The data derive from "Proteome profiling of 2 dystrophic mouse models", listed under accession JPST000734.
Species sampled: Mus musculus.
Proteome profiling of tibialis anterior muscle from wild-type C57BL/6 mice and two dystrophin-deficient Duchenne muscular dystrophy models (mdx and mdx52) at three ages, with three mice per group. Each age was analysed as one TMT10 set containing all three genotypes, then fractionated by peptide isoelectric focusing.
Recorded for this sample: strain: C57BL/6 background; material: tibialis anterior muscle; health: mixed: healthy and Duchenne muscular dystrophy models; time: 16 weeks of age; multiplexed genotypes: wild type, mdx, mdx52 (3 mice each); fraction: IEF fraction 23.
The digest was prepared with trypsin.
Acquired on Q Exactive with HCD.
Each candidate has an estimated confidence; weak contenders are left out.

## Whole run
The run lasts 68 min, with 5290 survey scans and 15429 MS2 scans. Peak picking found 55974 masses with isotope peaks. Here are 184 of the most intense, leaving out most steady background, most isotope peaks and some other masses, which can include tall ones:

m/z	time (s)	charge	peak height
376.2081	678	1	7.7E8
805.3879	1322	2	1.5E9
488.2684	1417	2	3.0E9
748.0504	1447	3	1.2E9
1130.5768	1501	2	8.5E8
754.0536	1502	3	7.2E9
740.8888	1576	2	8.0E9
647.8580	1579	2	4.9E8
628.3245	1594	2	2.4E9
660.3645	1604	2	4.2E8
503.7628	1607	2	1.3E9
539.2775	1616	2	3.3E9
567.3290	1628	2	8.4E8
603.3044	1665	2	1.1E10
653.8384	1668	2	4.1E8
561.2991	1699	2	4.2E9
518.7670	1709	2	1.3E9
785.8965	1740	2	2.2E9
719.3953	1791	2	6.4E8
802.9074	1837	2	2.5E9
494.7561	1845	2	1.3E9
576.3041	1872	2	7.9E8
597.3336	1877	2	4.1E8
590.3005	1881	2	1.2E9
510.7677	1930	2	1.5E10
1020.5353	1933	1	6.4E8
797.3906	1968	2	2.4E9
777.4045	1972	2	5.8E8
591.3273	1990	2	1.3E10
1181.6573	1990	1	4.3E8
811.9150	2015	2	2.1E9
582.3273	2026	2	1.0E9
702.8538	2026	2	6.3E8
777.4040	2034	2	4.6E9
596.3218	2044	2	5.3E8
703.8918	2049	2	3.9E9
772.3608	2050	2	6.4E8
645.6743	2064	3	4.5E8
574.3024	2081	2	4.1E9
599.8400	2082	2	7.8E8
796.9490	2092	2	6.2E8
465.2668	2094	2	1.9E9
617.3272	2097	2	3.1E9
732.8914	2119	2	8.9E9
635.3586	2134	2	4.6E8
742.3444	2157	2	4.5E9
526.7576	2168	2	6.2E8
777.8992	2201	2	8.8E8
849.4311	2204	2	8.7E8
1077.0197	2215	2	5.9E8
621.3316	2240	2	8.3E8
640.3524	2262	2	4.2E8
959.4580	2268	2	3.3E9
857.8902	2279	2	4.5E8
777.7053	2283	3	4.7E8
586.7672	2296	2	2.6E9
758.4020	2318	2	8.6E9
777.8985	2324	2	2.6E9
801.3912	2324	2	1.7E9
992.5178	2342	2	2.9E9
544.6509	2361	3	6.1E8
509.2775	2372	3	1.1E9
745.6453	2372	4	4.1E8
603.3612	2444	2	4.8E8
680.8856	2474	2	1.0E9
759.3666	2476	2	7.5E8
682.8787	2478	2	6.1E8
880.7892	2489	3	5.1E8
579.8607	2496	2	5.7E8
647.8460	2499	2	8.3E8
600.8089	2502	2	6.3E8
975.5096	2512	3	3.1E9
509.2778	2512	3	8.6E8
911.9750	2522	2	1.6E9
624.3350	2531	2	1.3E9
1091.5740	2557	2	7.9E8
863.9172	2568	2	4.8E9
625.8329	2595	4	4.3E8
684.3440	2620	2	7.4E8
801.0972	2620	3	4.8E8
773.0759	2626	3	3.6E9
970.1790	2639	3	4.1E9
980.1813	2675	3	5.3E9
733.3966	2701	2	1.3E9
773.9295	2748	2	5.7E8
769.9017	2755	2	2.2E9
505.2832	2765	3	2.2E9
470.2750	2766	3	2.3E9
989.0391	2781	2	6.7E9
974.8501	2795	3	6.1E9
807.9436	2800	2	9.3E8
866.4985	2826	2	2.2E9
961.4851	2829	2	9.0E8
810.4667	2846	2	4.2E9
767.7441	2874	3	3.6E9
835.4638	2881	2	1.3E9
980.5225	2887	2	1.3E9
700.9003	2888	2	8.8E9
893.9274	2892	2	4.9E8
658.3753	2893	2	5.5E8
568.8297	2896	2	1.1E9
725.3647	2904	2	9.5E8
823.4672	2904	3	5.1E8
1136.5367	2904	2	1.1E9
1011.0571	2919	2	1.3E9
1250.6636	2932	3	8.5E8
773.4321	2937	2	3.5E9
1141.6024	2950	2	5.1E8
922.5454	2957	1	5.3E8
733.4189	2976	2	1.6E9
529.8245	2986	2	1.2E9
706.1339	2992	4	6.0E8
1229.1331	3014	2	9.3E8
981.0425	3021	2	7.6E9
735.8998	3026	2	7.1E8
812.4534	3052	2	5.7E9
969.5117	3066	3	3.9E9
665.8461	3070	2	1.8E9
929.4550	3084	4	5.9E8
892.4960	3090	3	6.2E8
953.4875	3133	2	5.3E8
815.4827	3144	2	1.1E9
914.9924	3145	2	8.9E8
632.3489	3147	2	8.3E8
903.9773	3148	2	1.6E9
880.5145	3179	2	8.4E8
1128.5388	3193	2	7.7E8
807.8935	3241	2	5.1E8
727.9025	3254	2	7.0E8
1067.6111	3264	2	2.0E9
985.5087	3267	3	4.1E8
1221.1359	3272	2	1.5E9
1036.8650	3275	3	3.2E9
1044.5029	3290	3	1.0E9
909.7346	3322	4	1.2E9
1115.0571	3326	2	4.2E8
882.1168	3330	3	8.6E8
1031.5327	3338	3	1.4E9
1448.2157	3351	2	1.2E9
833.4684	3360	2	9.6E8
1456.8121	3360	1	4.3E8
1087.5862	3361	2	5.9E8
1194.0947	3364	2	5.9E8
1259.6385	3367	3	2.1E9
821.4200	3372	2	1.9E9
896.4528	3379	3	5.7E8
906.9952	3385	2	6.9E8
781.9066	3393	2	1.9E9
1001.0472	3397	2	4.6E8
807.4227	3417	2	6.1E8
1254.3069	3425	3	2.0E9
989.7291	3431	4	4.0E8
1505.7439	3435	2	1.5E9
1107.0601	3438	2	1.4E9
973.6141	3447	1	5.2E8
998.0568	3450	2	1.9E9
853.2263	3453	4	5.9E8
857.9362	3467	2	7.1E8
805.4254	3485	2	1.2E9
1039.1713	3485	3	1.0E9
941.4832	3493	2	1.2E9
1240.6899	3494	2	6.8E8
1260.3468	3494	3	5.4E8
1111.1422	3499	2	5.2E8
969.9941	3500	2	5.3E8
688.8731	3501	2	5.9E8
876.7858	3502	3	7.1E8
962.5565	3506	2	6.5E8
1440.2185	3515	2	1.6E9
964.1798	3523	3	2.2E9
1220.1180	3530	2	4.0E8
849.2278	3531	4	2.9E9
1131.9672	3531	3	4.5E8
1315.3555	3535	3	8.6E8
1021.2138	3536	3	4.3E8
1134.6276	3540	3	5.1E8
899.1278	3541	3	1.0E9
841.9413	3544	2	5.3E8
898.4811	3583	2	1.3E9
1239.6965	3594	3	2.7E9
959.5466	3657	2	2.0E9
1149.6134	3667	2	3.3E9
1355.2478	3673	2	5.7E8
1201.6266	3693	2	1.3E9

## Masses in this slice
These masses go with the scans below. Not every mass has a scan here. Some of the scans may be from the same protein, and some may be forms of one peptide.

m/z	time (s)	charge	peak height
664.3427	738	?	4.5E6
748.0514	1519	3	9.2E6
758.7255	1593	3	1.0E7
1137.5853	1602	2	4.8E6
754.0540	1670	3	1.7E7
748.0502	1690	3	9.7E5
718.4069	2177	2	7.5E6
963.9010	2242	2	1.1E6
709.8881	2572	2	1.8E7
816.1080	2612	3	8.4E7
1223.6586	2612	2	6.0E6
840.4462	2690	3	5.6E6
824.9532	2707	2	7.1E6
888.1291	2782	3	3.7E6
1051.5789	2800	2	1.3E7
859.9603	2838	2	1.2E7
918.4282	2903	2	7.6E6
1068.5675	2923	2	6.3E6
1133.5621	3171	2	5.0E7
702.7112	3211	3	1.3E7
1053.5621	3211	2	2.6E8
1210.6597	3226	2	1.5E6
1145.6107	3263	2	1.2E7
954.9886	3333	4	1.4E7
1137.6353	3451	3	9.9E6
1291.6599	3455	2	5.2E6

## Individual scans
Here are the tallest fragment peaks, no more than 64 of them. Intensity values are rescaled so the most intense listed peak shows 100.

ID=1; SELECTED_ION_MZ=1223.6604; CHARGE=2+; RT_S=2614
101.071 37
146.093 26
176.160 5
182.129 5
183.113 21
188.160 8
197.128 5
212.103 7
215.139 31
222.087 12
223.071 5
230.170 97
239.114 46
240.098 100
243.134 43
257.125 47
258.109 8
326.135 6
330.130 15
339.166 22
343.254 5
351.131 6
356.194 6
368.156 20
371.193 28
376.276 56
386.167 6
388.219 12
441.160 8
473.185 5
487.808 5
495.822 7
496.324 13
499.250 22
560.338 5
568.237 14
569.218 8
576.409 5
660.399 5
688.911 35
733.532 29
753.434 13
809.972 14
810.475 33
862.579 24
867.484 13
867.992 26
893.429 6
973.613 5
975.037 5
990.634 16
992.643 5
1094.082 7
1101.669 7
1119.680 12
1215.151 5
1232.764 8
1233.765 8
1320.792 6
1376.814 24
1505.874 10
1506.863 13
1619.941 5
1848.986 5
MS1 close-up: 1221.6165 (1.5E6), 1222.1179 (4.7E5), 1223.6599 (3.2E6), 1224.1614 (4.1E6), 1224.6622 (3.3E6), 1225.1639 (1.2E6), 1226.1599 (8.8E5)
Interpreted peaks:
y1 +K[+229.1629] 376.276
y2 +K[+229.1629] 733.532
y3 +E 862.579
y4 +Q 990.634
y5 +E 1119.680
y6 +L 1232.764
y8 +GS 1376.814
y8^2+ 688.911
y9 +E 1505.874
y9^2+ 753.434
y10^2+ +L 809.972
y11^2+ +D 867.484
y12 +D 1848.986
b2 +LE 243.134
b3 +Q 371.193
b4 +Q 499.250
y4-17 973.613
y5-18 1101.669
y15-17^2+ 1094.082
a2 215.139
parent-17^2+ 1215.151
int VDD 330.130
int QQV 356.194
int EQQ-18 368.156
int EQQ 386.167
int DDLE 473.185
Imm-Q 101.071
intact tag 230.170
y11^2+ M+1 867.992
y6 M+1 1233.765
Call: LEQQVDDLEGSLEQEK[+229.1629]K[+229.1629]
Chance of being right: 99%
Competing matches: none found

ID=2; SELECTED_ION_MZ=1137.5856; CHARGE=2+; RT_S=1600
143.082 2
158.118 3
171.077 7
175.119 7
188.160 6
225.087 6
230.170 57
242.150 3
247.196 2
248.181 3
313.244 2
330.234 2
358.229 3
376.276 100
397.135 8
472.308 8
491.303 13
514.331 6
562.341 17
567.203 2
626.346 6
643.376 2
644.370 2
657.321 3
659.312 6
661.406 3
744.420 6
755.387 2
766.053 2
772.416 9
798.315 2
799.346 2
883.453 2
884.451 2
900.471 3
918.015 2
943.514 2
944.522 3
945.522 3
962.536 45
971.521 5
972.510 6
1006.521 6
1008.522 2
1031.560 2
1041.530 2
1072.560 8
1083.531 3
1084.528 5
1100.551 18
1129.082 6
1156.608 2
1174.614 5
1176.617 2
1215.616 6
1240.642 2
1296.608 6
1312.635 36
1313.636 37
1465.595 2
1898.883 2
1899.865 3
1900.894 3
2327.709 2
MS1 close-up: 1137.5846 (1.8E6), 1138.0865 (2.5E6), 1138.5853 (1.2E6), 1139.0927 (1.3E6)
Interpreted peaks:
y1 +K[+229.1629] 376.276
y2 +D 491.303
y3 +A 562.341
y4 +V 661.406
y7 +GTE[+14.0157] 962.536
y9 +PD 1174.614
b1 +[+229.1629]-Q 358.229
b2 +R 514.331
b3 +E 643.376
b4 +E 772.416
b5 +Q 900.471
b6 +A 971.521
b7 +E 1100.551
b9 +PD 1312.635
b15 1898.883
y7-18 944.522
y9-18 1156.608
b3-17 626.346
b4-17 755.387
b5-17 883.453
b7-17 1083.531
a1 330.234
a4 744.420
a6 943.514
a7 1072.560
parent-17^2+ 1129.082
intact tag 230.170
y7-18 M+1 945.522
b9 M+1 1313.636
Call: [+229.1629]-QREEQAEPDGTE[+14.0157]VADK[+229.1629]
Chance of being right: 85%
Competing matches: something unlisted [15%]

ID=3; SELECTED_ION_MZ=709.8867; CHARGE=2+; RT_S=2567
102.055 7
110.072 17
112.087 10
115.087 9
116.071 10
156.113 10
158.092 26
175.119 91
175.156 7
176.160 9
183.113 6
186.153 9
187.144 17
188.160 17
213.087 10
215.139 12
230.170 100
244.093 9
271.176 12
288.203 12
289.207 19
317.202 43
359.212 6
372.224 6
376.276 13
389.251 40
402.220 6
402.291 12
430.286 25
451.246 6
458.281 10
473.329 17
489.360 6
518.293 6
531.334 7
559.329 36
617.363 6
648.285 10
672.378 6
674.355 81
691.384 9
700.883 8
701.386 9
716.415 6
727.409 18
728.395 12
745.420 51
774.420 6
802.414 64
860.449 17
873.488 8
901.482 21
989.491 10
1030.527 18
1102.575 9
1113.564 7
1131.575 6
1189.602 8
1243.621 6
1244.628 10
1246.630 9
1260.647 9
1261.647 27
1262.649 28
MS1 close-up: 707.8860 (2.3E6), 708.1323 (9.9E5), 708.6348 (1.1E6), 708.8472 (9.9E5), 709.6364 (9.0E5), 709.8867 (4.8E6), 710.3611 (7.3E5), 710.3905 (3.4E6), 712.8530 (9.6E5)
Interpreted peaks:
y1 +R 175.119
y2 +L 288.203
y3 +T 389.251
y4 +E 518.293
y5 +V 617.363
y6 +Q 745.420
y7 +D 860.449
y8 +E 989.491
y9 +L 1102.575
b1 +[+229.1629]-S 317.202
b2 +L 430.286
b3 +E 559.329
b4 +D 674.355
b5 +Q 802.414
b6 +V 901.482
b7 +E 1030.527
b8 +T 1131.575
y1-17 158.092
y2-17 271.176
y3-17 372.224
y6-18 727.409
y6-17 728.395
b8-18 1113.564
a1 289.207
a2 402.291
a3 531.334
a5 774.420
a6 873.488
parent-18^2+ 700.883
int TL-28 187.144
int TL 215.139
int DQ 244.093
Imm-E 102.055
Imm-R-17 112.087
intact tag 230.170
parent-18^2+ M+1 701.386
Call: [+229.1629]-SLEDQVETLR
Chance of being right: 99%
Competing matches: none found

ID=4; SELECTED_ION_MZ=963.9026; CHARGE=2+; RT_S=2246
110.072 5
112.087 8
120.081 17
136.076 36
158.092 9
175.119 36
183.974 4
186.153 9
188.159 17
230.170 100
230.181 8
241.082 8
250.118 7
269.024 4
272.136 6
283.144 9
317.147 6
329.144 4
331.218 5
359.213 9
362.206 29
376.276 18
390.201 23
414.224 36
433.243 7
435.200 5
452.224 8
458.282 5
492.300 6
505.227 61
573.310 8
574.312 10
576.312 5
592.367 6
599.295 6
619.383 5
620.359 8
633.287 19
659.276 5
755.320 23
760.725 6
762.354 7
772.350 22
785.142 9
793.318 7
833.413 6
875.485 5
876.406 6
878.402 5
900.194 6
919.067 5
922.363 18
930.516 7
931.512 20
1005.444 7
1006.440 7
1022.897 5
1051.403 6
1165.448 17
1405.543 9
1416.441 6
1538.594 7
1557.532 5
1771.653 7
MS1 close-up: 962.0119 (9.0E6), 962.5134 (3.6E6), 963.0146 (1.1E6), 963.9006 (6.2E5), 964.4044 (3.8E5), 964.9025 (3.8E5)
Interpreted peaks:
y1 +R 175.119
y3 +YN 452.224
y4 +F 599.295
y5 +Y 762.354
y6 +N 876.406
y7 +E 1005.444
b1 +[+229.1629]-C[+57.0215] 390.201
b2 +D 505.227
b3 +Q 633.287
b4 +C[+57.0215] 793.318
b5 +E 922.363
b6 +E 1051.403
b7 +N 1165.448
y1-17 158.092
y2-17 272.136
y3-17 435.200
y10-17 1405.543
a1 362.206
Imm-R-17 112.087
Imm-F 120.081
Imm-Y 136.076
intact tag 230.170
y7 M+1 1006.440
Call: [+229.1629]-C[+57.0215]DQC[+57.0215]EENYFYNR
Chance of being right: 99%
Competing matches: none found

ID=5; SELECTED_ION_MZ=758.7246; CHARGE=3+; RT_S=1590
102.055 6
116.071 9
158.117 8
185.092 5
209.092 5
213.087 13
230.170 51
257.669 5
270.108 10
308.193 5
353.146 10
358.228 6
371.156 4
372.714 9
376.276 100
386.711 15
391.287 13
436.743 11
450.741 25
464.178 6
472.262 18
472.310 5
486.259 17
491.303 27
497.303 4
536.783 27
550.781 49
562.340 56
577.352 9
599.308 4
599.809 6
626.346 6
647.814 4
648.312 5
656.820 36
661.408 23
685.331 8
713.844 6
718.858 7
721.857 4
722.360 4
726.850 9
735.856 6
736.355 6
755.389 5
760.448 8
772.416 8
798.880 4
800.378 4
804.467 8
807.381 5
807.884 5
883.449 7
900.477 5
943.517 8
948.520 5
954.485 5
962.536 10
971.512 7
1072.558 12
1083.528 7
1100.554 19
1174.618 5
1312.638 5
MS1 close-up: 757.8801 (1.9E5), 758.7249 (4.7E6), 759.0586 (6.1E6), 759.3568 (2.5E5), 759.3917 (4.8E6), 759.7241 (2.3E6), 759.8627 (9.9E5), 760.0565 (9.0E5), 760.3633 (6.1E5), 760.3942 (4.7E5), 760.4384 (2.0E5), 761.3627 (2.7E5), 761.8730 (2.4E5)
The same neutral mass as scan 2, in a different charge state and at about the same time. The peaks in common include scan 2's b7, b9, y1, y2, y3, y4, y7 and y9.
Interpreted peaks:
y1 +K[+229.1629] 376.276
y2 +D 491.303
y3 +A 562.340
y4 +V 661.408
y5 +E[+14.0157] 804.467
y7 +GT 962.536
y9 +PD 1174.618
b1 +[+229.1629]-Q 358.228
b2^2+ +R 257.669
b4 +EE 772.416
b4^2+ 386.711
b5 +Q 900.477
b5^2+ 450.741
b6 +A 971.512
b6^2+ 486.259
b7 +E 1100.554
b7^2+ 550.781
b8^2+ +P 599.308
b9 +D 1312.638
b9^2+ 656.820
b10^2+ +G 685.331
b11^2+ +T 735.856
b12^2+ +E[+14.0157] 807.381
y13-17^2+ 807.884
b2-17 497.303
b3-17 626.346
b4-17 755.389
b5-17 883.449
b6-17 954.485
b7-17 1083.528
b9-18^2+ 647.814
b9-17^2+ 648.312
b11-18^2+ 726.850
a6 943.517
a7 1072.558
int PD-28 185.092
int PD 213.087
int PDG 270.108
int PDGT 371.156
Imm-E 102.055
intact tag 230.170
b8^2+ M+1 599.809
b11^2+ M+1 736.355
Call: [+229.1629]-QREEQAEPDGTE[+14.0157]VADK[+229.1629]
Chance of being right: 90%
Competing matches: none found

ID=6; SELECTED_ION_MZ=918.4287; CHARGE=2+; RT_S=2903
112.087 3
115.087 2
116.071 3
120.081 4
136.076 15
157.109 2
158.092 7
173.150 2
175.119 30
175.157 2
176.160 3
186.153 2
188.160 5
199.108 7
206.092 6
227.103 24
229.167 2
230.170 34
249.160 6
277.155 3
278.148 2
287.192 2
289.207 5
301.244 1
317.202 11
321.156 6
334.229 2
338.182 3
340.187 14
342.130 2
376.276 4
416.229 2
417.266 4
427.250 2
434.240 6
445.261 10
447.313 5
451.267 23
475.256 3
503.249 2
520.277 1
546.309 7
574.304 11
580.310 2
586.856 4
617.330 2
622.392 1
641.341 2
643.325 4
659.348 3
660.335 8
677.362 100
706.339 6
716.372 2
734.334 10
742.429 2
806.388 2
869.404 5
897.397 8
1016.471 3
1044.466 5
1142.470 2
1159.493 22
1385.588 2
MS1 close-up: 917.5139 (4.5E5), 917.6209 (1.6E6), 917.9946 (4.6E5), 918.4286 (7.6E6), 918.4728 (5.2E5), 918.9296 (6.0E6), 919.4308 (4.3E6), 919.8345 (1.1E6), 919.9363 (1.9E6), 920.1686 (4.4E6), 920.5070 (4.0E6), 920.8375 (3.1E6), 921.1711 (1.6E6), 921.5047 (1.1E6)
Interpreted peaks:
y1 +R 175.119
y2 +Y 338.182
y3 +L 451.267
y4 +E 580.310
y5 +P 677.362
b1 +[+229.1629]-S 317.202
b2 +Q 445.261
b3 +E 574.304
b4 +C[+57.0215] 734.334
b5 +Y 897.397
b6 +F 1044.466
b7 +D 1159.493
b9 +PE 1385.588
y1-18 157.109
y1-17 158.092
y2-17 321.156
y3-17 434.240
y5-18 659.348
y5-17 660.335
b2-18 427.250
b7-17 1142.470
a1 289.207
a2 417.266
a3 546.309
a4 706.339
a5 869.404
a6 1016.471
int PE-28 199.108
int PE 227.103
int LY-28 249.160
int LY 277.155
int PEL 340.187
int DPE 342.130
int PELY 503.249
Imm-R-17 112.087
Imm-F 120.081
Imm-Y 136.076
intact tag 230.170
Call: [+229.1629]-SQEC[+57.0215]YFDPELYR
Chance of being right: 99%
Competing matches: none found

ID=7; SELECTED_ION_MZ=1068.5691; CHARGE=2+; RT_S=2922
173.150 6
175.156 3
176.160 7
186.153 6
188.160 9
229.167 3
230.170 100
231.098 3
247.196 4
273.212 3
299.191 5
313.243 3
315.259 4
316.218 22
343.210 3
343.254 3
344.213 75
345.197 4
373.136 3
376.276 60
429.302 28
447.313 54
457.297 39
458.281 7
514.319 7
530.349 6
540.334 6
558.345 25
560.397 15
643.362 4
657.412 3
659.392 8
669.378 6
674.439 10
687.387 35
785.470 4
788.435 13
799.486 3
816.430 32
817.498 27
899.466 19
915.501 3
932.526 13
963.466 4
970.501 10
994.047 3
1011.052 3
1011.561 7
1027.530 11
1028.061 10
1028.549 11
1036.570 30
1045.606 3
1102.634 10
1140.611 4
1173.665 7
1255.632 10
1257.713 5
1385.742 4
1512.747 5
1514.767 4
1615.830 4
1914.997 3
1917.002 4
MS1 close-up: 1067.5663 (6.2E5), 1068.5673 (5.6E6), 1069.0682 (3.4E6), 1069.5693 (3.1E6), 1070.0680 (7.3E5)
Interpreted peaks:
y1 +K[+229.1629] 376.276
y2 +A 447.313
y3 +I 560.397
y4 +N 674.439
y5 +E[+14.0157] 817.498
y6 +D 932.526
y7 +L 1045.606
y8 +G 1102.634
y9 +A 1173.665
b1 +[+229.1629]-N 344.213
b2 +L 457.297
b3 +T 558.345
b4 +E 687.387
b5 +E 816.430
b6 +M[+15.9949] 963.466
y4-17 657.412
y5-18 799.486
y6-17 915.501
y11-64 1385.742
y13-64 1615.830
b3-18 540.334
b4-18 669.378
b6-64 899.466
b7-64 970.501
b8-64 1027.530
b9-64 1140.611
b10-64 1255.632
b12-64 1512.747
a1 316.218
a2 429.302
a3 530.349
a4 659.392
a5 788.435
parent-64^2+ 1036.570
int TE 231.098
int DE[+14.0157]N 373.136
intact tag 230.170
Call: [+229.1629]-NLTEEM[+15.9949]AGLDE[+14.0157]NIAK[+229.1629]
Chance of being right: 90%
Competing matches: none found

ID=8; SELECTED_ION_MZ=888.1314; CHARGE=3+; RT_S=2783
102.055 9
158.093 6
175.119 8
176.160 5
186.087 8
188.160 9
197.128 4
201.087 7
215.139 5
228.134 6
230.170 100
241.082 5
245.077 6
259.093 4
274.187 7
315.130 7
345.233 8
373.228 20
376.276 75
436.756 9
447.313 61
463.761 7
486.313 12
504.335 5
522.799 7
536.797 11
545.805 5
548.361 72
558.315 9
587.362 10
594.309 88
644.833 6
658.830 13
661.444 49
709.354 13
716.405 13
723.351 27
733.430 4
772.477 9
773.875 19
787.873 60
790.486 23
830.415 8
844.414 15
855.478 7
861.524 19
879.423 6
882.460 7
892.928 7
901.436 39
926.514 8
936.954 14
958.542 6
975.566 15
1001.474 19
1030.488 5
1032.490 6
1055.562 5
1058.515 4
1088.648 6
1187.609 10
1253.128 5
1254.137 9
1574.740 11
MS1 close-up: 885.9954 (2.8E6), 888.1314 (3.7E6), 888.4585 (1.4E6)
Interpreted peaks:
y1 +K[+229.1629] 376.276
y2 +A 447.313
y3 +T 548.361
y4 +L 661.444
y5 +E 790.486
y6 +A 861.524
y7 +N 975.566
y8 +I 1088.648
b1 +[+229.1629]-E[+14.0157] 373.228
b2 +L 486.313
b3 +T 587.362
b4 +E 716.405
b5^2+ +R 436.756
b7^2+ +AE 536.797
b8 +D 1187.609
b8^2+ 594.309
b9^2+ +E 658.830
b10^2+ +E 723.351
b11 +E 1574.740
b11^2+ 787.873
b12^2+ +I 844.414
b13^2+ +N 901.436
b14^2+ +A 936.954
b15^2+ +E 1001.474
y5-18 772.477
y7-17 958.542
b5-17 855.478
b6-17 926.514
b6-17^2+ 463.761
b7-17 1055.562
b13-17^2+ 892.928
a1 345.233
parent-17^3+ 882.460
int NA-28 158.093
int NA 186.087
int LT-18 197.128
int AE 201.087
int LT 215.139
int IN 228.134
int EE-18 241.082
int ED 245.077
int EE 259.093
int NAE 315.130
Imm-E 102.055
intact tag 230.170
Call: [+229.1629]-E[+14.0157]LTERAEDEEEINAELTAK[+229.1629]
Chance of being right: 90%
Competing matches: none found

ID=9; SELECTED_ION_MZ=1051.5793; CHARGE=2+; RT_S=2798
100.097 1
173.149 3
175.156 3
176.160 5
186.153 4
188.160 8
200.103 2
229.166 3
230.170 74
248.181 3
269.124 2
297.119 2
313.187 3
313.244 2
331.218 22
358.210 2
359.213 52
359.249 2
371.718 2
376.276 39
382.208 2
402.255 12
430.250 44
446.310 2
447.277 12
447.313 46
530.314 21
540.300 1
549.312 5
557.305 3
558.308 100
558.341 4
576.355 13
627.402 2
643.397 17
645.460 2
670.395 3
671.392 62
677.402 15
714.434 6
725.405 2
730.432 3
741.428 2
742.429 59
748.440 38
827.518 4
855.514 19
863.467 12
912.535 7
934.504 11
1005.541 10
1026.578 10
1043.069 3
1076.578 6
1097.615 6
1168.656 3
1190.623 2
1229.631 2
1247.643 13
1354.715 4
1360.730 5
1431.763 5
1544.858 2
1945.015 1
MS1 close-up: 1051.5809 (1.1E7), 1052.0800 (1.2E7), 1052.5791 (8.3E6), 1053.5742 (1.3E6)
Interpreted peaks:
y1 +K[+229.1629] 376.276
y2 +A 447.313
y3 +E 576.355
y4 +T 677.402
y5 +A 748.440
y6 +D 863.467
y7 +A 934.504
y8 +A 1005.541
y9 +A 1076.578
y10 +N 1190.623
y11 +G 1247.643
y12 +L 1360.730
y13 +A 1431.763
y14 +L 1544.858
b1 +[+229.1629]-E 359.213
b2 +A 430.250
b3 +Q 558.308
b4 +L 671.392
b5 +A 742.429
b6 +L 855.514
b7 +G 912.535
b8 +N 1026.578
b9 +A 1097.615
b10 +A 1168.656
b12 +AD 1354.715
y1-17 359.249
y3-18 558.341
y5-18 730.432
y11-18 1229.631
b3-18 540.300
b5-17 725.405
a1 331.218
a2 402.255
a3 530.314
a4 643.397
a5 714.434
a6 827.518
parent-17^2+ 1043.069
int AQ 200.103
int AQL 313.187
intact tag 230.170
Call: [+229.1629]-EAQLALGNAAADATEAK[+229.1629]
Chance of being right: 99%
Competing matches: none found

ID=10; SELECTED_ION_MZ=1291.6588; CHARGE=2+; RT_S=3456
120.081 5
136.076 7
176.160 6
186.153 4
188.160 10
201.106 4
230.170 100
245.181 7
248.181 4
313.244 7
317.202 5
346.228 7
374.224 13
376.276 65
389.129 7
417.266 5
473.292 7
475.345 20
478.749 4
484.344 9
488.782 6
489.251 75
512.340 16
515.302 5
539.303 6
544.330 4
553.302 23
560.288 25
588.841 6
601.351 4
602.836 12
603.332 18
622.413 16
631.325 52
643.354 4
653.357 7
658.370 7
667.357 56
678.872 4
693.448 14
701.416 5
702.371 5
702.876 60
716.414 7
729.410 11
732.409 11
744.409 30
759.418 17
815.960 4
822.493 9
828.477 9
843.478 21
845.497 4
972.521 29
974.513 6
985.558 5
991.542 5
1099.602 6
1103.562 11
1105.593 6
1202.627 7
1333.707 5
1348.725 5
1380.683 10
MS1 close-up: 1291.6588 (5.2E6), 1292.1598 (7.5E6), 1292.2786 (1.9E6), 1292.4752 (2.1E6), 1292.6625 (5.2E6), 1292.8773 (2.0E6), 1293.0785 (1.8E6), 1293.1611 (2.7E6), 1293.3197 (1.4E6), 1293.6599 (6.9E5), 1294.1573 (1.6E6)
Interpreted peaks:
y10 1380.683
b1 +[+229.1629]-S 317.202
b2 +G 374.224
b3 +D 489.251
b4 +A 560.288
b5 +A 631.325
b6 +I 744.409
b7 +V 843.478
b8 +E 972.521
b9 +M 1103.562
b10 +V 1202.627
a2 346.228
a5 603.332
a6 716.414
int PMC[+57.0215] 389.129
int PGK[+229.1629] 512.340
Imm-F 120.081
intact tag 230.170
Call: [+229.1629]-SGDAAIVEMVPGK[+229.1629]PMC[+57.0215]VESF
Chance of being right: 99%
Competing matches: none found

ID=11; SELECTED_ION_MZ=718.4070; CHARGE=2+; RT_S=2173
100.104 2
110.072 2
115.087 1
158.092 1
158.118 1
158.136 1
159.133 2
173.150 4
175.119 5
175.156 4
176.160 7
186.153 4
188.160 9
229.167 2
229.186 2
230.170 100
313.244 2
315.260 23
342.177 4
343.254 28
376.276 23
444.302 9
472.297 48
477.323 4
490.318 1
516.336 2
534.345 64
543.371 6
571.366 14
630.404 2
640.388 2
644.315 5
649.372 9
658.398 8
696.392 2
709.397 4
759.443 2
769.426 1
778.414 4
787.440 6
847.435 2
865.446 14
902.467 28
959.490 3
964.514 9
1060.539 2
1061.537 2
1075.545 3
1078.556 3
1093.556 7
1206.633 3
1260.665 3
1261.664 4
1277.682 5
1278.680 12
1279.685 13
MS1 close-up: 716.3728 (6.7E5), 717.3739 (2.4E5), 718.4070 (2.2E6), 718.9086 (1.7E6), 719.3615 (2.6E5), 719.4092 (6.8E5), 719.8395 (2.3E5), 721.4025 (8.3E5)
Interpreted peaks:
y1 +K[+229.1629] 376.276
y2 +T 477.323
y3 +G 534.345
y4 +D 649.372
y5 +E 778.414
y6 +S 865.446
y7 +V 964.514
y8 +E 1093.556
b1 +[+229.1629]-I 343.254
b2 +E 472.297
b3 +V 571.366
b4 +S 658.398
b5 +E 787.440
b6 +D 902.467
b7 +G 959.490
b8 +T 1060.539
y3-18 516.336
y6-18 847.435
y8-18 1075.545
b4-18 640.388
b5-18 769.426
a1 315.260
a2 444.302
a3 543.371
a4 630.404
a5 759.443
parent-18^2+ 709.397
intact tag 230.170
Call: [+229.1629]-IEVSEDGTK[+229.1629]
Chance of being right: 99%
Competing matches: none found

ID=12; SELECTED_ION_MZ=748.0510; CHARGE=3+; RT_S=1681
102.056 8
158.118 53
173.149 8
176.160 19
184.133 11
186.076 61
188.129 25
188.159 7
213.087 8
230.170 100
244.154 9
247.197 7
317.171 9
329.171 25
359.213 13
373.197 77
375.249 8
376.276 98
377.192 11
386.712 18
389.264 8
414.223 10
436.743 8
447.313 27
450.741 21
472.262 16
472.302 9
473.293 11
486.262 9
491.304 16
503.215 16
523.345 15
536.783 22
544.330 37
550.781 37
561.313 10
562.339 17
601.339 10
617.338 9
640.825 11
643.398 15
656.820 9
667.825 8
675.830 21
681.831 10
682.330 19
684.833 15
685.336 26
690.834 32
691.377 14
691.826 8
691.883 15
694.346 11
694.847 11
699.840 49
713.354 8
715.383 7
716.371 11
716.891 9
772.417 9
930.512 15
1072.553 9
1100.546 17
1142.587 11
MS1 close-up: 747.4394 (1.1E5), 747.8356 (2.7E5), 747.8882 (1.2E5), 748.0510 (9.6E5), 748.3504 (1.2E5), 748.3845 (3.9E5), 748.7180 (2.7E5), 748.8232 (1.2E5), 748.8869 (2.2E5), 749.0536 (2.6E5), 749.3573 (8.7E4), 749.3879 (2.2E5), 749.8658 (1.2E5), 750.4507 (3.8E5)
Compared with scan 5, this peptide measures about 32.02 Da lighter. The peaks in common include scan 5's b4^2+, b5^2+, b6^2+, b7, b7^2+, b9^2+, b10^2+ and y1. Moved by the same mass: scan 5's y7 to 930.512, y9 to 1142.587.
Interpreted peaks:
y1 +K[+229.1629] 376.276
y2 +D[-18.0106] 473.293
y3 +A 544.330
y4 +V 643.398
y7 +GTE 930.512
y9 +PD 1142.587
b4 772.417
b4^2+ 386.712
b5^2+ +Q 450.741
b6^2+ +A 486.262
b7 +E 1100.546
b7^2+ 550.781
b9^2+ +PD 656.820
b10^2+ +G 685.336
a7 1072.553
Imm-E 102.056
intact tag 230.170
Call: [+229.1629]-QREEQAEPDGTEVAD[-18.0106]K[+229.1629]
Chance of being right: 80%
Competing matches: something unlisted [20%]

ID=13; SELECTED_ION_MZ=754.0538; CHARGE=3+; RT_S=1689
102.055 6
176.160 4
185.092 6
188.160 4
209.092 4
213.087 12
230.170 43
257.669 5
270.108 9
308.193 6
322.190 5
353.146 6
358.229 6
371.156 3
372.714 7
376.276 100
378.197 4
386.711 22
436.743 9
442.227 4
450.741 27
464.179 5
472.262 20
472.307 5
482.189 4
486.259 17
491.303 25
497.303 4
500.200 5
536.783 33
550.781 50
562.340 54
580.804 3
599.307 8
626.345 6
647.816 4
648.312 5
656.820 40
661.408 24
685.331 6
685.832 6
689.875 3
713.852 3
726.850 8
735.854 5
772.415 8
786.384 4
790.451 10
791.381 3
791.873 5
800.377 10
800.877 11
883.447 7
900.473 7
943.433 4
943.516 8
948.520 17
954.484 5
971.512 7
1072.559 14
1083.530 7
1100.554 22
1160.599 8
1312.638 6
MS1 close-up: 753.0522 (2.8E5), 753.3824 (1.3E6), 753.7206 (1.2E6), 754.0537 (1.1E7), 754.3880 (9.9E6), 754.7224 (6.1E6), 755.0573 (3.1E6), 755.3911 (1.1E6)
Compared with scan 5, the neutral mass is about 14.01 Da lighter. Shared peaks include scan 5's b9, b9^2+, b10^2+, b11^2+, y1, y2, y3 and y4. Moved by the same mass, divided by the ion's charge: that scan's b12^2+ to 800.377, y5 to 790.451, y7 to 948.520, y9 to 1160.599.
Interpreted peaks:
y1 +K[+229.1629] 376.276
y2 +D 491.303
y3 +A 562.340
y4 +V 661.408
y5 +E 790.451
y7 +GT 948.520
y9 +PD 1160.599
y9^2+ 580.804
b1 +[+229.1629]-Q 358.229
b2^2+ +R 257.669
b3^2+ +E 322.190
b4 +E 772.415
b4^2+ 386.711
b5 +Q 900.473
b5^2+ 450.741
b6 +A 971.512
b6^2+ 486.259
b7 +E 1100.554
b7^2+ 550.781
b8^2+ +P 599.307
b9 +D 1312.638
b9^2+ 656.820
b10^2+ +G 685.331
b11^2+ +T 735.854
b12^2+ +E 800.377
y13-17^2+ 800.877
b2-17 497.303
b3-17 626.345
b4-17^2+ 378.197
b5-17 883.447
b5-17^2+ 442.227
b6-17 954.484
b7-17 1083.530
b9-18^2+ 647.816
b9-17^2+ 648.312
b11-18^2+ 726.850
a6 943.516
a7 1072.559
int PD-28 185.092
int PD 213.087
int PDG 270.108
int PDGT 371.156
int PDGTE 500.200
Imm-E 102.055
intact tag 230.170
b10^2+ M+1 685.832
Call: [+229.1629]-QREEQAEPDGTEVADK[+229.1629]
Chance of being right: 99%
Competing matches: none found

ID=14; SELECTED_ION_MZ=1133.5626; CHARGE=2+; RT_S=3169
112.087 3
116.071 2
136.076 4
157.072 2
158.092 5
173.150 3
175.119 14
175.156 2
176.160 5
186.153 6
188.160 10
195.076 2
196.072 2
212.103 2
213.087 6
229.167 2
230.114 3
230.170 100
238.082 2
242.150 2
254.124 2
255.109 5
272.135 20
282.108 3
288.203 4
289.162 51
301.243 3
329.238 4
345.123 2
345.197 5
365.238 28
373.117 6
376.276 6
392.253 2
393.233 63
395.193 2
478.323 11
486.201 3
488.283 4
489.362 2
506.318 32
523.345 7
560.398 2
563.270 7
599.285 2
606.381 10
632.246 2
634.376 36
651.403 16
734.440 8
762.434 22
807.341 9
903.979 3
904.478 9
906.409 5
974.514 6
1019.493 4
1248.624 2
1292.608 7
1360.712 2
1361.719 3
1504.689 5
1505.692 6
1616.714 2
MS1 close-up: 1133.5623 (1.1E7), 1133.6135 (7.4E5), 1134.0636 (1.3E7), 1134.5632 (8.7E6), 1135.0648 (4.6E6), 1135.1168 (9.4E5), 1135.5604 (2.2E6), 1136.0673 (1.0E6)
Interpreted peaks:
y1 +R 175.119
y2 +N 289.162
y7 807.341
y8 +V 906.409
y9 +L 1019.493
y11 +C[+57.0215]L 1292.608
y13 +PD 1504.689
b1 +[+229.1629]-Y 393.233
b2 +L 506.318
b3 +Q 634.376
b4 +Q 762.434
b6 +PD 974.514
b9 +C[+57.0215]LL 1360.712
y1-17 158.092
y2-17 272.135
y5-17 632.246
a1 365.238
a2 478.323
a3 606.381
a4 734.440
int PD 213.087
int LQ 242.150
int PDC[+57.0215] 373.117
int PDC[+57.0215]L 486.201
int PDC[+57.0215]LL 599.285
Imm-R-17 112.087
Imm-Y 136.076
intact tag 230.170
b9 M+1 1361.719
y13 M+1 1505.692
Call: [+229.1629]-YLQQPDC[+57.0215]LLVGTNMDNR
Chance of being right: 99%
Competing matches: none found

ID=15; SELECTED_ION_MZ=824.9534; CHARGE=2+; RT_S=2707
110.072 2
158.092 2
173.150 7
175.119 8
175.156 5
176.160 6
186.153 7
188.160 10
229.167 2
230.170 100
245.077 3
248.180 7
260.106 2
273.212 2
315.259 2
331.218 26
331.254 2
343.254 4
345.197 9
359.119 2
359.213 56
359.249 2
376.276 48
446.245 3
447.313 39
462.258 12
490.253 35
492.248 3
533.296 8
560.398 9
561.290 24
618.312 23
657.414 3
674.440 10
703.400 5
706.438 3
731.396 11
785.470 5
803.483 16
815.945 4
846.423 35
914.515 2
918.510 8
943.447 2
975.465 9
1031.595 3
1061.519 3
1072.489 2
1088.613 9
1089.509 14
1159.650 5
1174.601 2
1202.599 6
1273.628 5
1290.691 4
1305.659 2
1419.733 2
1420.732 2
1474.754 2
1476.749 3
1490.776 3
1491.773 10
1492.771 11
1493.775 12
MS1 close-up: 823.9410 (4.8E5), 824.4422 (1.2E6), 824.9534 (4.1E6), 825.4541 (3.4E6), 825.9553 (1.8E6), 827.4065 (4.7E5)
Against scan 7, the neutral mass is about 487.23 Da lighter. Shared peaks include that scan's y1, y2, y3 and y4.
Interpreted peaks:
y1 +K[+229.1629] 376.276
y2 +A 447.313
y3 +I 560.398
y4 +N 674.440
y5 +E 803.483
y6 +D 918.510
y7 +L 1031.595
y8 +G 1088.613
y9 +A 1159.650
y10 +M 1290.691
b1 +[+229.1629]-E 359.213
b2 +M 490.253
b3 +A 561.290
b4 +G 618.312
b5 +L 731.396
b6 +D 846.423
b7 +E 975.465
b8 +N 1089.509
b9 +I 1202.599
b10 +A 1273.628
y1-17 359.249
y4-17 657.414
y5-18 785.470
b8-17 1072.489
a1 331.218
a2 462.258
a3 533.296
a5 703.400
a8 1061.519
a9 1174.601
parent-18^2+ 815.945
int DE 245.077
int MAG 260.106
int DEN 359.119
intact tag 230.170
Call: [+229.1629]-EMAGLDENIAK[+229.1629]
Chance of being right: 99%
Competing matches: none found

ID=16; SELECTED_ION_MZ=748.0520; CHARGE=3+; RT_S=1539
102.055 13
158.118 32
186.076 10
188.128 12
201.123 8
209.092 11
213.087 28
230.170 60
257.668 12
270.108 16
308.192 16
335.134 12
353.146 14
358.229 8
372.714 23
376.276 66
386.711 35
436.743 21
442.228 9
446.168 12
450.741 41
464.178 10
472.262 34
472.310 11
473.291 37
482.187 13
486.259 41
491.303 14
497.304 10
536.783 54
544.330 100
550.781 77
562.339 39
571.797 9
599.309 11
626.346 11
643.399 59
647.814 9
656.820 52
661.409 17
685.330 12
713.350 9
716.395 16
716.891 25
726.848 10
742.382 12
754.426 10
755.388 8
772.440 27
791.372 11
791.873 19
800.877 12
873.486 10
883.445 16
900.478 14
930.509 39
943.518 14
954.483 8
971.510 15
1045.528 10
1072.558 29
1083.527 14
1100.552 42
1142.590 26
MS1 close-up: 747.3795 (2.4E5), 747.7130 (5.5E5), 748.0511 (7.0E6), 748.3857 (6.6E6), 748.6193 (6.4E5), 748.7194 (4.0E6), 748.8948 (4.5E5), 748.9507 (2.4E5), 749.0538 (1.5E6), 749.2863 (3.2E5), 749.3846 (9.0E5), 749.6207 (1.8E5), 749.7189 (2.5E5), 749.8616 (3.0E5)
Interpreted peaks:
y1 +K[+229.1629] 376.276
y2 +D[-18.0106] 473.291
y3 +A 544.330
y4 +V 643.399
y5 +E 772.440
y6 +T 873.486
y7 +G 930.509
y8 +D 1045.528
y9 +P 1142.590
y9^2+ 571.797
b1 +[+229.1629]-Q 358.229
b2^2+ +R 257.668
b4^2+ +EE 386.711
b5 +Q 900.478
b5^2+ 450.741
b6 +A 971.510
b6^2+ 486.259
b7 +E 1100.552
b7^2+ 550.781
b8^2+ +P 599.309
b9^2+ +D 656.820
b10^2+ +G 685.330
y5-18 754.426
b2-17 497.304
b3-17 626.346
b4-17 755.388
b5-17 883.445
b5-17^2+ 442.228
b6-17 954.483
b7-17 1083.527
b9-18^2+ 647.814
b11-18^2+ 726.848
b12-18^2+ 791.372
a6 943.518
a7 1072.558
int PD 213.087
int PDG 270.108
Imm-E 102.055
intact tag 230.170
b12-18^2+ M+1 791.873
Call: [+229.1629]-QREEQAEPDGTEVAD[-18.0106]K[+229.1629]
Chance of being right: 45%
Competing matches: [+229.1629]-QREEQAEPDGTE[-18.0106]VADK[+229.1629] [25%]; [+229.1629]-QREEQAEPDGT[-18.0106]EVADK[+229.1629] [20%]
Same sequence; the site is what is uncertain.

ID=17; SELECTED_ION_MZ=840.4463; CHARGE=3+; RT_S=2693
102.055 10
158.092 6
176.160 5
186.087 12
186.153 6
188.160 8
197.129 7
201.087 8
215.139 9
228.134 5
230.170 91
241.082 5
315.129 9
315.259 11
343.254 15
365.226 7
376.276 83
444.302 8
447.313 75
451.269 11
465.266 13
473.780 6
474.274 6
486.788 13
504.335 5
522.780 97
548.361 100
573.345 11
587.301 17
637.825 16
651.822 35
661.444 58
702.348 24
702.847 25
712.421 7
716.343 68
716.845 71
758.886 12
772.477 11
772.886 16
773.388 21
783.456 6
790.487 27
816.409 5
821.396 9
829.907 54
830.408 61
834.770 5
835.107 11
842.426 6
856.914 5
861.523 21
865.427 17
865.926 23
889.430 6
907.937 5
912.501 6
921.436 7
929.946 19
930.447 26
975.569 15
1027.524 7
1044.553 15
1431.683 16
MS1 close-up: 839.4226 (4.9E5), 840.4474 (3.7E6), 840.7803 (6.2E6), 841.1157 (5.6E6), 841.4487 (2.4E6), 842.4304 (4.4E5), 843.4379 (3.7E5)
Against scan 8, the neutral mass is about 143.06 Da lighter. The peaks in common include that scan's y1, y2, y3, y4, y5, y6 and y7. Moved by the same mass, divided by the ion's charge: that scan's b2 to 343.254 (b1 here), b3 to 444.302 (b2 here), b4 to 573.345 (b3 here), b5^2+ to 365.226 (b4^2+ here), b7^2+ to 465.266 (b6^2+ here).
Interpreted peaks:
y1 +K[+229.1629] 376.276
y2 +A 447.313
y3 +T 548.361
y4 +L 661.444
y5 +E 790.487
y6 +A 861.523
y7 +N 975.569
b1 +[+229.1629]-L 343.254
b2 +T 444.302
b3 +E 573.345
b4^2+ +R 365.226
b6^2+ +AE 465.266
b7 +D 1044.553
b7^2+ 522.780
b8^2+ +E 587.301
b9^2+ +E 651.822
b10 +E 1431.683
b10^2+ 716.343
b11^2+ +I 772.886
b12^2+ +N 829.907
b13^2+ +A 865.427
b14^2+ +E 929.946
y5-18 772.477
b4-17 712.421
b5-17 783.456
b6-17 912.501
b7-17 1027.524
b12-17^2+ 821.396
b13-17^2+ 856.914
b14-17^2+ 921.436
a1 315.259
parent-17^3+ 834.770
int NA-28 158.092
int NA 186.087
int LT-18 197.129
int AE 201.087
int LT 215.139
int IN 228.134
int NAE 315.129
Imm-E 102.055
intact tag 230.170
b10^2+ M+1 716.845
b11^2+ M+1 773.388
b12^2+ M+1 830.408
parent-17^3+ M+1 835.107
b13^2+ M+1 865.926
b14^2+ M+1 930.447
Call: [+229.1629]-LTERAEDEEEINAELTAK[+229.1629]
Chance of being right: 99%
Competing matches: none found

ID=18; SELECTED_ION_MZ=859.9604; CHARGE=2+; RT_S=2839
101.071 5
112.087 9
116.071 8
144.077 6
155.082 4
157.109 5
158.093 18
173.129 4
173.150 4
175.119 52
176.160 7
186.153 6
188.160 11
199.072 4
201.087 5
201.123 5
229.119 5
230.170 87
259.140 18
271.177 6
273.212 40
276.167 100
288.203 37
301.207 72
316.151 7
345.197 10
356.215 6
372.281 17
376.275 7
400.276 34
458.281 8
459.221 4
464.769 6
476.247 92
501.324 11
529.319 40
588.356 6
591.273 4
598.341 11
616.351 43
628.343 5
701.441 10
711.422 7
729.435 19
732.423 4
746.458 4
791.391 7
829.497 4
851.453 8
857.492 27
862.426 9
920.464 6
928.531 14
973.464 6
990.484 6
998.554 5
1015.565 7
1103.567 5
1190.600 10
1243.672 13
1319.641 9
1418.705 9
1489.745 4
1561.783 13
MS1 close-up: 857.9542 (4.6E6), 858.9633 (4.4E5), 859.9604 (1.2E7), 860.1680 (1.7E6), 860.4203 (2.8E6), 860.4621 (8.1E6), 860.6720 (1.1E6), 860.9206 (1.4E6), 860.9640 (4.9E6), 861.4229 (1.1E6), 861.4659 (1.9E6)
Interpreted peaks:
y1 +R 175.119
y2 +T 276.167
y4 +AE 476.247
y5 +D 591.273
y7 +SL 791.391
y8 +A 862.426
y9 +Q 990.484
y10 +L 1103.567
y11 +S 1190.600
y12 +E 1319.641
y13 +V 1418.705
b1 +[+229.1629]-A 301.207
b2 +V 400.276
b3 +E 529.319
b4 +S 616.351
b5 +L 729.435
b6 +Q 857.492
b7 +A 928.531
b8 +S 1015.565
b10 +LD 1243.672
y1-18 157.109
y1-17 158.093
y2-17 259.140
y4-17 459.221
y9-17 973.464
b4-18 598.341
b5-18 711.422
a1 273.212
a2 372.281
a3 501.324
a4 588.356
a5 701.441
a6 829.497
parent-17^2+ 851.453
int SL-28 173.129
int AE 201.087
int SL 201.123
int VE 229.119
int VES 316.151
Imm-Q 101.071
Imm-R-17 112.087
intact tag 230.170
Call: [+229.1629]-AVESLQASLDAETR
Chance of being right: 99%
Competing matches: none found

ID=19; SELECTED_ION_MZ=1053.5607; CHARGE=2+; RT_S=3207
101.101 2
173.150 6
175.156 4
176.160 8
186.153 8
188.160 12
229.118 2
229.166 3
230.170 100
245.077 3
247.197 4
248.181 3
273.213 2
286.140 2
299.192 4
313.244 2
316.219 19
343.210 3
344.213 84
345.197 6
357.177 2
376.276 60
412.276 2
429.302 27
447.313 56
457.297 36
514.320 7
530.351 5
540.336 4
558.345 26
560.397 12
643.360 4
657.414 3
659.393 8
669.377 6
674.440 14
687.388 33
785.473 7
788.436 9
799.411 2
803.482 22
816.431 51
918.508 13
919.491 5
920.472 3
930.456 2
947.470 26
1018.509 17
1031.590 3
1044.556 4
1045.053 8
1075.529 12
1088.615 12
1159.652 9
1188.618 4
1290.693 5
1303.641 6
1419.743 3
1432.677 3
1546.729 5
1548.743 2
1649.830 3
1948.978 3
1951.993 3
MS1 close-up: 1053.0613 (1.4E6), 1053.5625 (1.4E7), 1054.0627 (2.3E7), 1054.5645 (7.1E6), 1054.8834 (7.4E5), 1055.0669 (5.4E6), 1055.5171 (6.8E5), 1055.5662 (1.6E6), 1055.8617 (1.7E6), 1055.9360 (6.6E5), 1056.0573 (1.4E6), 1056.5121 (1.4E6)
Relative to scan 15, this peptide measures about 457.21 Da heavier. Recurring here: scan 15's y3, y4, y5, y6, y7, y8, y9 and y10. Shifted by that mass: that scan's b1 to 816.431 (b5 here), b2 to 947.470 (b6 here), b3 to 1018.509 (b7 here), b4 to 1075.529 (b8 here), b5 to 1188.618 (b9 here).
Interpreted peaks:
y1 +K[+229.1629] 376.276
y2 +A 447.313
y3 +I 560.397
y4 +N 674.440
y5 +E 803.482
y6 +D 918.508
y7 +L 1031.590
y8 +G 1088.615
y9 +A 1159.652
y10 +M 1290.693
y11 +E 1419.743
y13 +TE 1649.830
b1 +[+229.1629]-N 344.213
b2 +L 457.297
b3 +T 558.345
b4 +E 687.388
b5 +E 816.431
b6 +M 947.470
b7 +A 1018.509
b8 +G 1075.529
b9 +L 1188.618
b10 +D 1303.641
b11 +E 1432.677
b12 +N 1546.729
y4-17 657.414
y5-18 785.473
b3-18 540.336
b4-18 669.377
b5-17 799.411
a1 316.219
a2 429.302
a3 530.351
a4 659.393
a5 788.436
parent-18^2+ 1044.556
parent-17^2+ 1045.053
int LD 229.118
int DE 245.077
int GLD 286.140
int ENI 357.177
intact tag 230.170
Call: [+229.1629]-NLTEEMAGLDENIAK[+229.1629]
Chance of being right: 99%
Competing matches: none found

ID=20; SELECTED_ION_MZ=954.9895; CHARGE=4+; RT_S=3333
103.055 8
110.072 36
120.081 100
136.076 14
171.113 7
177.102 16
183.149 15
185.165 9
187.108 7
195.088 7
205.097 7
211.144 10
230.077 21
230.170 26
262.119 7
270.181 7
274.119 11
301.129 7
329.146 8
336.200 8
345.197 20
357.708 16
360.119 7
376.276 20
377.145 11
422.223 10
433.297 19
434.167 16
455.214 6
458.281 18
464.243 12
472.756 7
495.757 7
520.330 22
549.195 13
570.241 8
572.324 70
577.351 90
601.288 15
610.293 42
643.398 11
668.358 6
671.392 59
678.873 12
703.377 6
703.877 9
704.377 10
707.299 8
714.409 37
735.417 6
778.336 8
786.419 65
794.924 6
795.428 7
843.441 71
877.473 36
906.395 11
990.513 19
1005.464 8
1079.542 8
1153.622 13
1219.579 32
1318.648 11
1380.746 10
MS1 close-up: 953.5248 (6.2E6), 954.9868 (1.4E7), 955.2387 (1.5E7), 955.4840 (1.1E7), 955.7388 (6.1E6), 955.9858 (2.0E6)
Interpreted peaks:
y1 +K[+229.1629] 376.276
y2 +G 433.297
y3 +S 520.330
y4 +G 577.351
y5 +H 714.409
y5^2+ 357.708
y6 +Y 877.473
y8 +YI 1153.622
y11 +GAV 1380.746
y13^2+ +HA 794.924
y18^2+ 1079.542
b1 +[+229.1629]-D 345.197
b2 +L 458.281
b3 +N 572.324
b4 +V 671.392
b5 +D 786.419
b6 +G 843.441
b7 +F 990.513
b9 +ND 1219.579
b10 +V 1318.648
a4 643.398
int IG 171.113
int GF-28 177.102
int PL-28 183.149
int HG 195.088
int GF 205.097
int PL 211.144
int ND 230.077
int FN 262.119
int VIG 270.181
int YH 301.129
int NVD 329.146
int FND 377.145
int DGFN 434.167
int PLED 455.214
int PLEDD 570.241
int PLEDDH 707.299
Imm-H 110.072
Imm-F 120.081
Imm-Y 136.076
intact tag 230.170
y13^2+ M+1 795.428
Call: [+229.1629]-DLNVDGFNDVVIGAPLEDDHAGAVYIYHGSGK[+229.1629] isolated at M+1
Chance of being right: 99%
Competing matches: none found

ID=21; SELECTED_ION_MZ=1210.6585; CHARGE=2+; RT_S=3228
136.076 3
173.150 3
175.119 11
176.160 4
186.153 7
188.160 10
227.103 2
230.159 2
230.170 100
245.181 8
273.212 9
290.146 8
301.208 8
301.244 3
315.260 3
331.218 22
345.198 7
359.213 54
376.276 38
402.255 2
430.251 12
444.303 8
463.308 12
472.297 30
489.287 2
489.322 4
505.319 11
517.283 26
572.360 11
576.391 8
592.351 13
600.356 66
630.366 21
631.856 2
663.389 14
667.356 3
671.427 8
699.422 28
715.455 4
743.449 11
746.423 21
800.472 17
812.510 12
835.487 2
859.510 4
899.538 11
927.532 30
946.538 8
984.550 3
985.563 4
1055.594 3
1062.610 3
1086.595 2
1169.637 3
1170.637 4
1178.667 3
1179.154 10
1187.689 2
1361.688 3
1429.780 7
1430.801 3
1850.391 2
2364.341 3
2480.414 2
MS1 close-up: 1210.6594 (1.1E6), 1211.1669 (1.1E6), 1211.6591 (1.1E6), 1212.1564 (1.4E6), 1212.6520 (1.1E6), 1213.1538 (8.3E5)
Interpreted peaks:
y1 +K[+229.1629] 376.276
y2 +E 505.319
y3 +S 592.351
y4 +A 663.389
b1 +[+229.1629]-E 359.213
b2 +L 472.297
b3 +Q 600.356
b4 +V 699.422
b5 +L 812.510
b6 +D 927.532
b7 +G 984.550
b8 +A 1055.594
b9 +N 1169.637
y5-64 746.423
y6-64 859.510
y7-64 946.538
y9-64 1187.689
y12-64 1429.780
a1 331.218
a2 444.303
a3 572.360
a4 671.427
a6 899.538
parent-64^2+ 1178.667
intact tag 230.170
b9 M+1 1170.637
Call: [+229.1629]-ELQVLDGANIQSIM[+15.9949]ASEK[+229.1629]
Chance of being right: 99%
Competing matches: none found

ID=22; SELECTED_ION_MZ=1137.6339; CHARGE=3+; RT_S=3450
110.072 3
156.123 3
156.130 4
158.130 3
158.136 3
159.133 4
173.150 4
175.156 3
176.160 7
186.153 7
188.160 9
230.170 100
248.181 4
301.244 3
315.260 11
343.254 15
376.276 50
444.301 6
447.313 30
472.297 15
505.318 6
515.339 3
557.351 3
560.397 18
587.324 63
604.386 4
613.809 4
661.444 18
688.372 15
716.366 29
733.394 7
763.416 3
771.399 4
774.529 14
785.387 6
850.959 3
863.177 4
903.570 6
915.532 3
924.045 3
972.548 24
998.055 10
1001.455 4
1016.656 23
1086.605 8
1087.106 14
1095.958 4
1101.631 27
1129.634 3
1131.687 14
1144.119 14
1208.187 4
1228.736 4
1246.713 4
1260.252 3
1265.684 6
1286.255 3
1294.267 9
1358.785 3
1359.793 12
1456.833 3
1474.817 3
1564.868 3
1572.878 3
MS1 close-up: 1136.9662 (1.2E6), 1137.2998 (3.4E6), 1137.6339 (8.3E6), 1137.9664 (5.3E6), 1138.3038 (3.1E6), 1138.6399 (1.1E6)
Interpreted peaks:
y1 +K[+229.1629] 376.276
y2 +A 447.313
y3 +L 560.397
y4 +T 661.444
y5 +L 774.529
y6 +E 903.570
y7 +L 1016.656
y8 +D 1131.687
y9 +D 1246.713
y10 +I 1359.793
y11 +D 1474.817
b1 +[+229.1629]-L 343.254
b2 +E 472.297
b3 +D 587.324
b4 +E 716.366
a1 315.260
a2 444.301
a4 688.372
intact tag 230.170
Call: [+229.1629]-LEDEC[+57.0215]TELK[+229.1629]K[+229.1629]DIDDLELTLAK[+229.1629] isolated at M+3
Chance of being right: 90%
Competing matches: none found

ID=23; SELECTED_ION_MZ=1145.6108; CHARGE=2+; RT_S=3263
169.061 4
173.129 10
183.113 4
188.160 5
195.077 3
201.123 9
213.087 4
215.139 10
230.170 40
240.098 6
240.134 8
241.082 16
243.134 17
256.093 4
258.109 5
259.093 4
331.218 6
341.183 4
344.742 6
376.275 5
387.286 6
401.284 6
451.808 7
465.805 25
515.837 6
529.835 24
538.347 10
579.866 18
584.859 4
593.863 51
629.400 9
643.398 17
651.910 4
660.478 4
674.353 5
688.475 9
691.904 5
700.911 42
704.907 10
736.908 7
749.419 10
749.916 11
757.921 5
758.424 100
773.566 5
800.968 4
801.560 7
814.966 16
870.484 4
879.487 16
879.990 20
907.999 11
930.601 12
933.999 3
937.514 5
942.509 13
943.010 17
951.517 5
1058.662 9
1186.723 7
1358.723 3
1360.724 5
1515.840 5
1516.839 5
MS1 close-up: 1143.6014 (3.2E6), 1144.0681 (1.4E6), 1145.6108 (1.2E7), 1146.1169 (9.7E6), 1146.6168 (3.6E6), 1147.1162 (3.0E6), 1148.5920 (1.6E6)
Interpreted peaks:
b1 +[+229.1629]-T 331.218
b2 +K[+229.1629] 688.475
b3 +L 801.560
b4 +E 930.601
b5 +Q 1058.662
b6 +Q 1186.723
b8^2+ +VD 700.911
b9 +D 1515.840
b9^2+ 758.424
b10^2+ +L 814.966
b11^2+ +E 879.487
b12^2+ +G 907.999
b13^2+ +S 951.517
y2-18 258.109
y2-17 259.093
b8-18^2+ 691.904
b9-18^2+ 749.419
b9-17^2+ 749.916
b11-18^2+ 870.484
b13-18^2+ 942.509
a2 660.478
a3 773.566
int SL-28 173.129
int SL-18 183.113
int SL 201.123
int LE-28 215.139
int LE 243.134
intact tag 230.170
b11^2+ M+1 879.990
b13-18^2+ M+1 943.010
b9 M+1 1516.839
Call: [+229.1629]-TK[+229.1629]LEQQVDDLEGSLEQ
Chance of being right: 99%
Competing matches: none found

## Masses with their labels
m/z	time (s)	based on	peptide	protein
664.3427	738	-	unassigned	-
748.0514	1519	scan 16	[+229.1629]-QREEQAEPDGTEVAD[-18.0106]K[+229.1629] (site uncertain)	Myh4 (or a close relative)
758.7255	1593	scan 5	[+229.1629]-QREEQAEPDGTE[+14.0157]VADK[+229.1629]	Myh4 (or a close relative)
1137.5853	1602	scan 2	[+229.1629]-QREEQAEPDGTE[+14.0157]VADK[+229.1629]	Myh4 (or a close relative)
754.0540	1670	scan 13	[+229.1629]-QREEQAEPDGTEVADK[+229.1629]	Myh4 (or a close relative)
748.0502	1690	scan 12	[+229.1629]-QREEQAEPDGTEVAD[-18.0106]K[+229.1629] (uncertain)	Myh4 (or a close relative), if the peptide is right
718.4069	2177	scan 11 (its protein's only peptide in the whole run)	[+229.1629]-IEVSEDGTK[+229.1629]	Serpine2 (rests on one peptide)
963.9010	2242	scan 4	[+229.1629]-C[+57.0215]DQC[+57.0215]EENYFYNR	Lamc1
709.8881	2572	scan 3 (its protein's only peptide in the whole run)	[+229.1629]-SLEDQVETLR	Prkcsh (rests on one peptide)
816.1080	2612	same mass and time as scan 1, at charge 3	LEQQVDDLEGSLEQEK[+229.1629]K[+229.1629]	Myh4 (or a close relative)
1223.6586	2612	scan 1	LEQQVDDLEGSLEQEK[+229.1629]K[+229.1629]	Myh4 (or a close relative)
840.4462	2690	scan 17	[+229.1629]-LTERAEDEEEINAELTAK[+229.1629]	Myh4
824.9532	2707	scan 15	[+229.1629]-EMAGLDENIAK[+229.1629]	Myh4 (or a close relative)
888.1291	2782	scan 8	[+229.1629]-E[+14.0157]LTERAEDEEEINAELTAK[+229.1629]	Myh4
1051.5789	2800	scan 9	[+229.1629]-EAQLALGNAAADATEAK[+229.1629]	Lamc1
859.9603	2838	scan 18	[+229.1629]-AVESLQASLDAETR	Myh7b
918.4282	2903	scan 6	[+229.1629]-SQEC[+57.0215]YFDPELYR	Lamc1
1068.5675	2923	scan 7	[+229.1629]-NLTEEM[+15.9949]AGLDE[+14.0157]NIAK[+229.1629]	Myh4 (or a close relative)
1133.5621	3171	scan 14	[+229.1629]-YLQQPDC[+57.0215]LLVGTNMDNR	Pgp
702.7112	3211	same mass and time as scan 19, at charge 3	[+229.1629]-NLTEEMAGLDENIAK[+229.1629]	Myh4 (or a close relative)
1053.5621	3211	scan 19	[+229.1629]-NLTEEMAGLDENIAK[+229.1629]	Myh4 (or a close relative)
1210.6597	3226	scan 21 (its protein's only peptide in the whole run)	[+229.1629]-ELQVLDGANIQSIM[+15.9949]ASEK[+229.1629]	Exoc1 (rests on one peptide)
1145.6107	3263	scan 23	[+229.1629]-TK[+229.1629]LEQQVDDLEGSLEQ	Myh4 (or a close relative)
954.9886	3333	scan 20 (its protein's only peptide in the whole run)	[+229.1629]-DLNVDGFNDVVIGAPLEDDHAGAVYIYHGSGK[+229.1629] isolated at M+1	Itga1 (rests on one peptide)
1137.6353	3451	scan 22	[+229.1629]-LEDEC[+57.0215]TELK[+229.1629]K[+229.1629]DIDDLELTLAK[+229.1629] isolated at M+3	Myh7b
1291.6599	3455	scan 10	[+229.1629]-SGDAAIVEMVPGK[+229.1629]PMC[+57.0215]VESF	Eef1a2

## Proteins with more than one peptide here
- Scans 1, 2, 5, 7, 8, 13, 15, 16, 17, 19 and 23: 7 peptides of Myosin-4 (Myh4, Q5SX39). These scans cover residues 371-386, 925-943, 981-995 and 1029-1047 of its 1939 residues. 5 of the peptides could also come from a close relative. Scan 12 may belong here too.
- Scans 4, 6 and 9: 3 peptides of Laminin subunit gamma-1 (Lamc1, P02468). These scans cover residues 346-357, 1010-1021 and 1405-1421 of its 1607 residues.
- Scans 18 and 22: 2 peptides of Myosin-7B (Myh7b, A2AQP0). These scans cover residues 950-970 and 1600-1613 of its 1941 residues.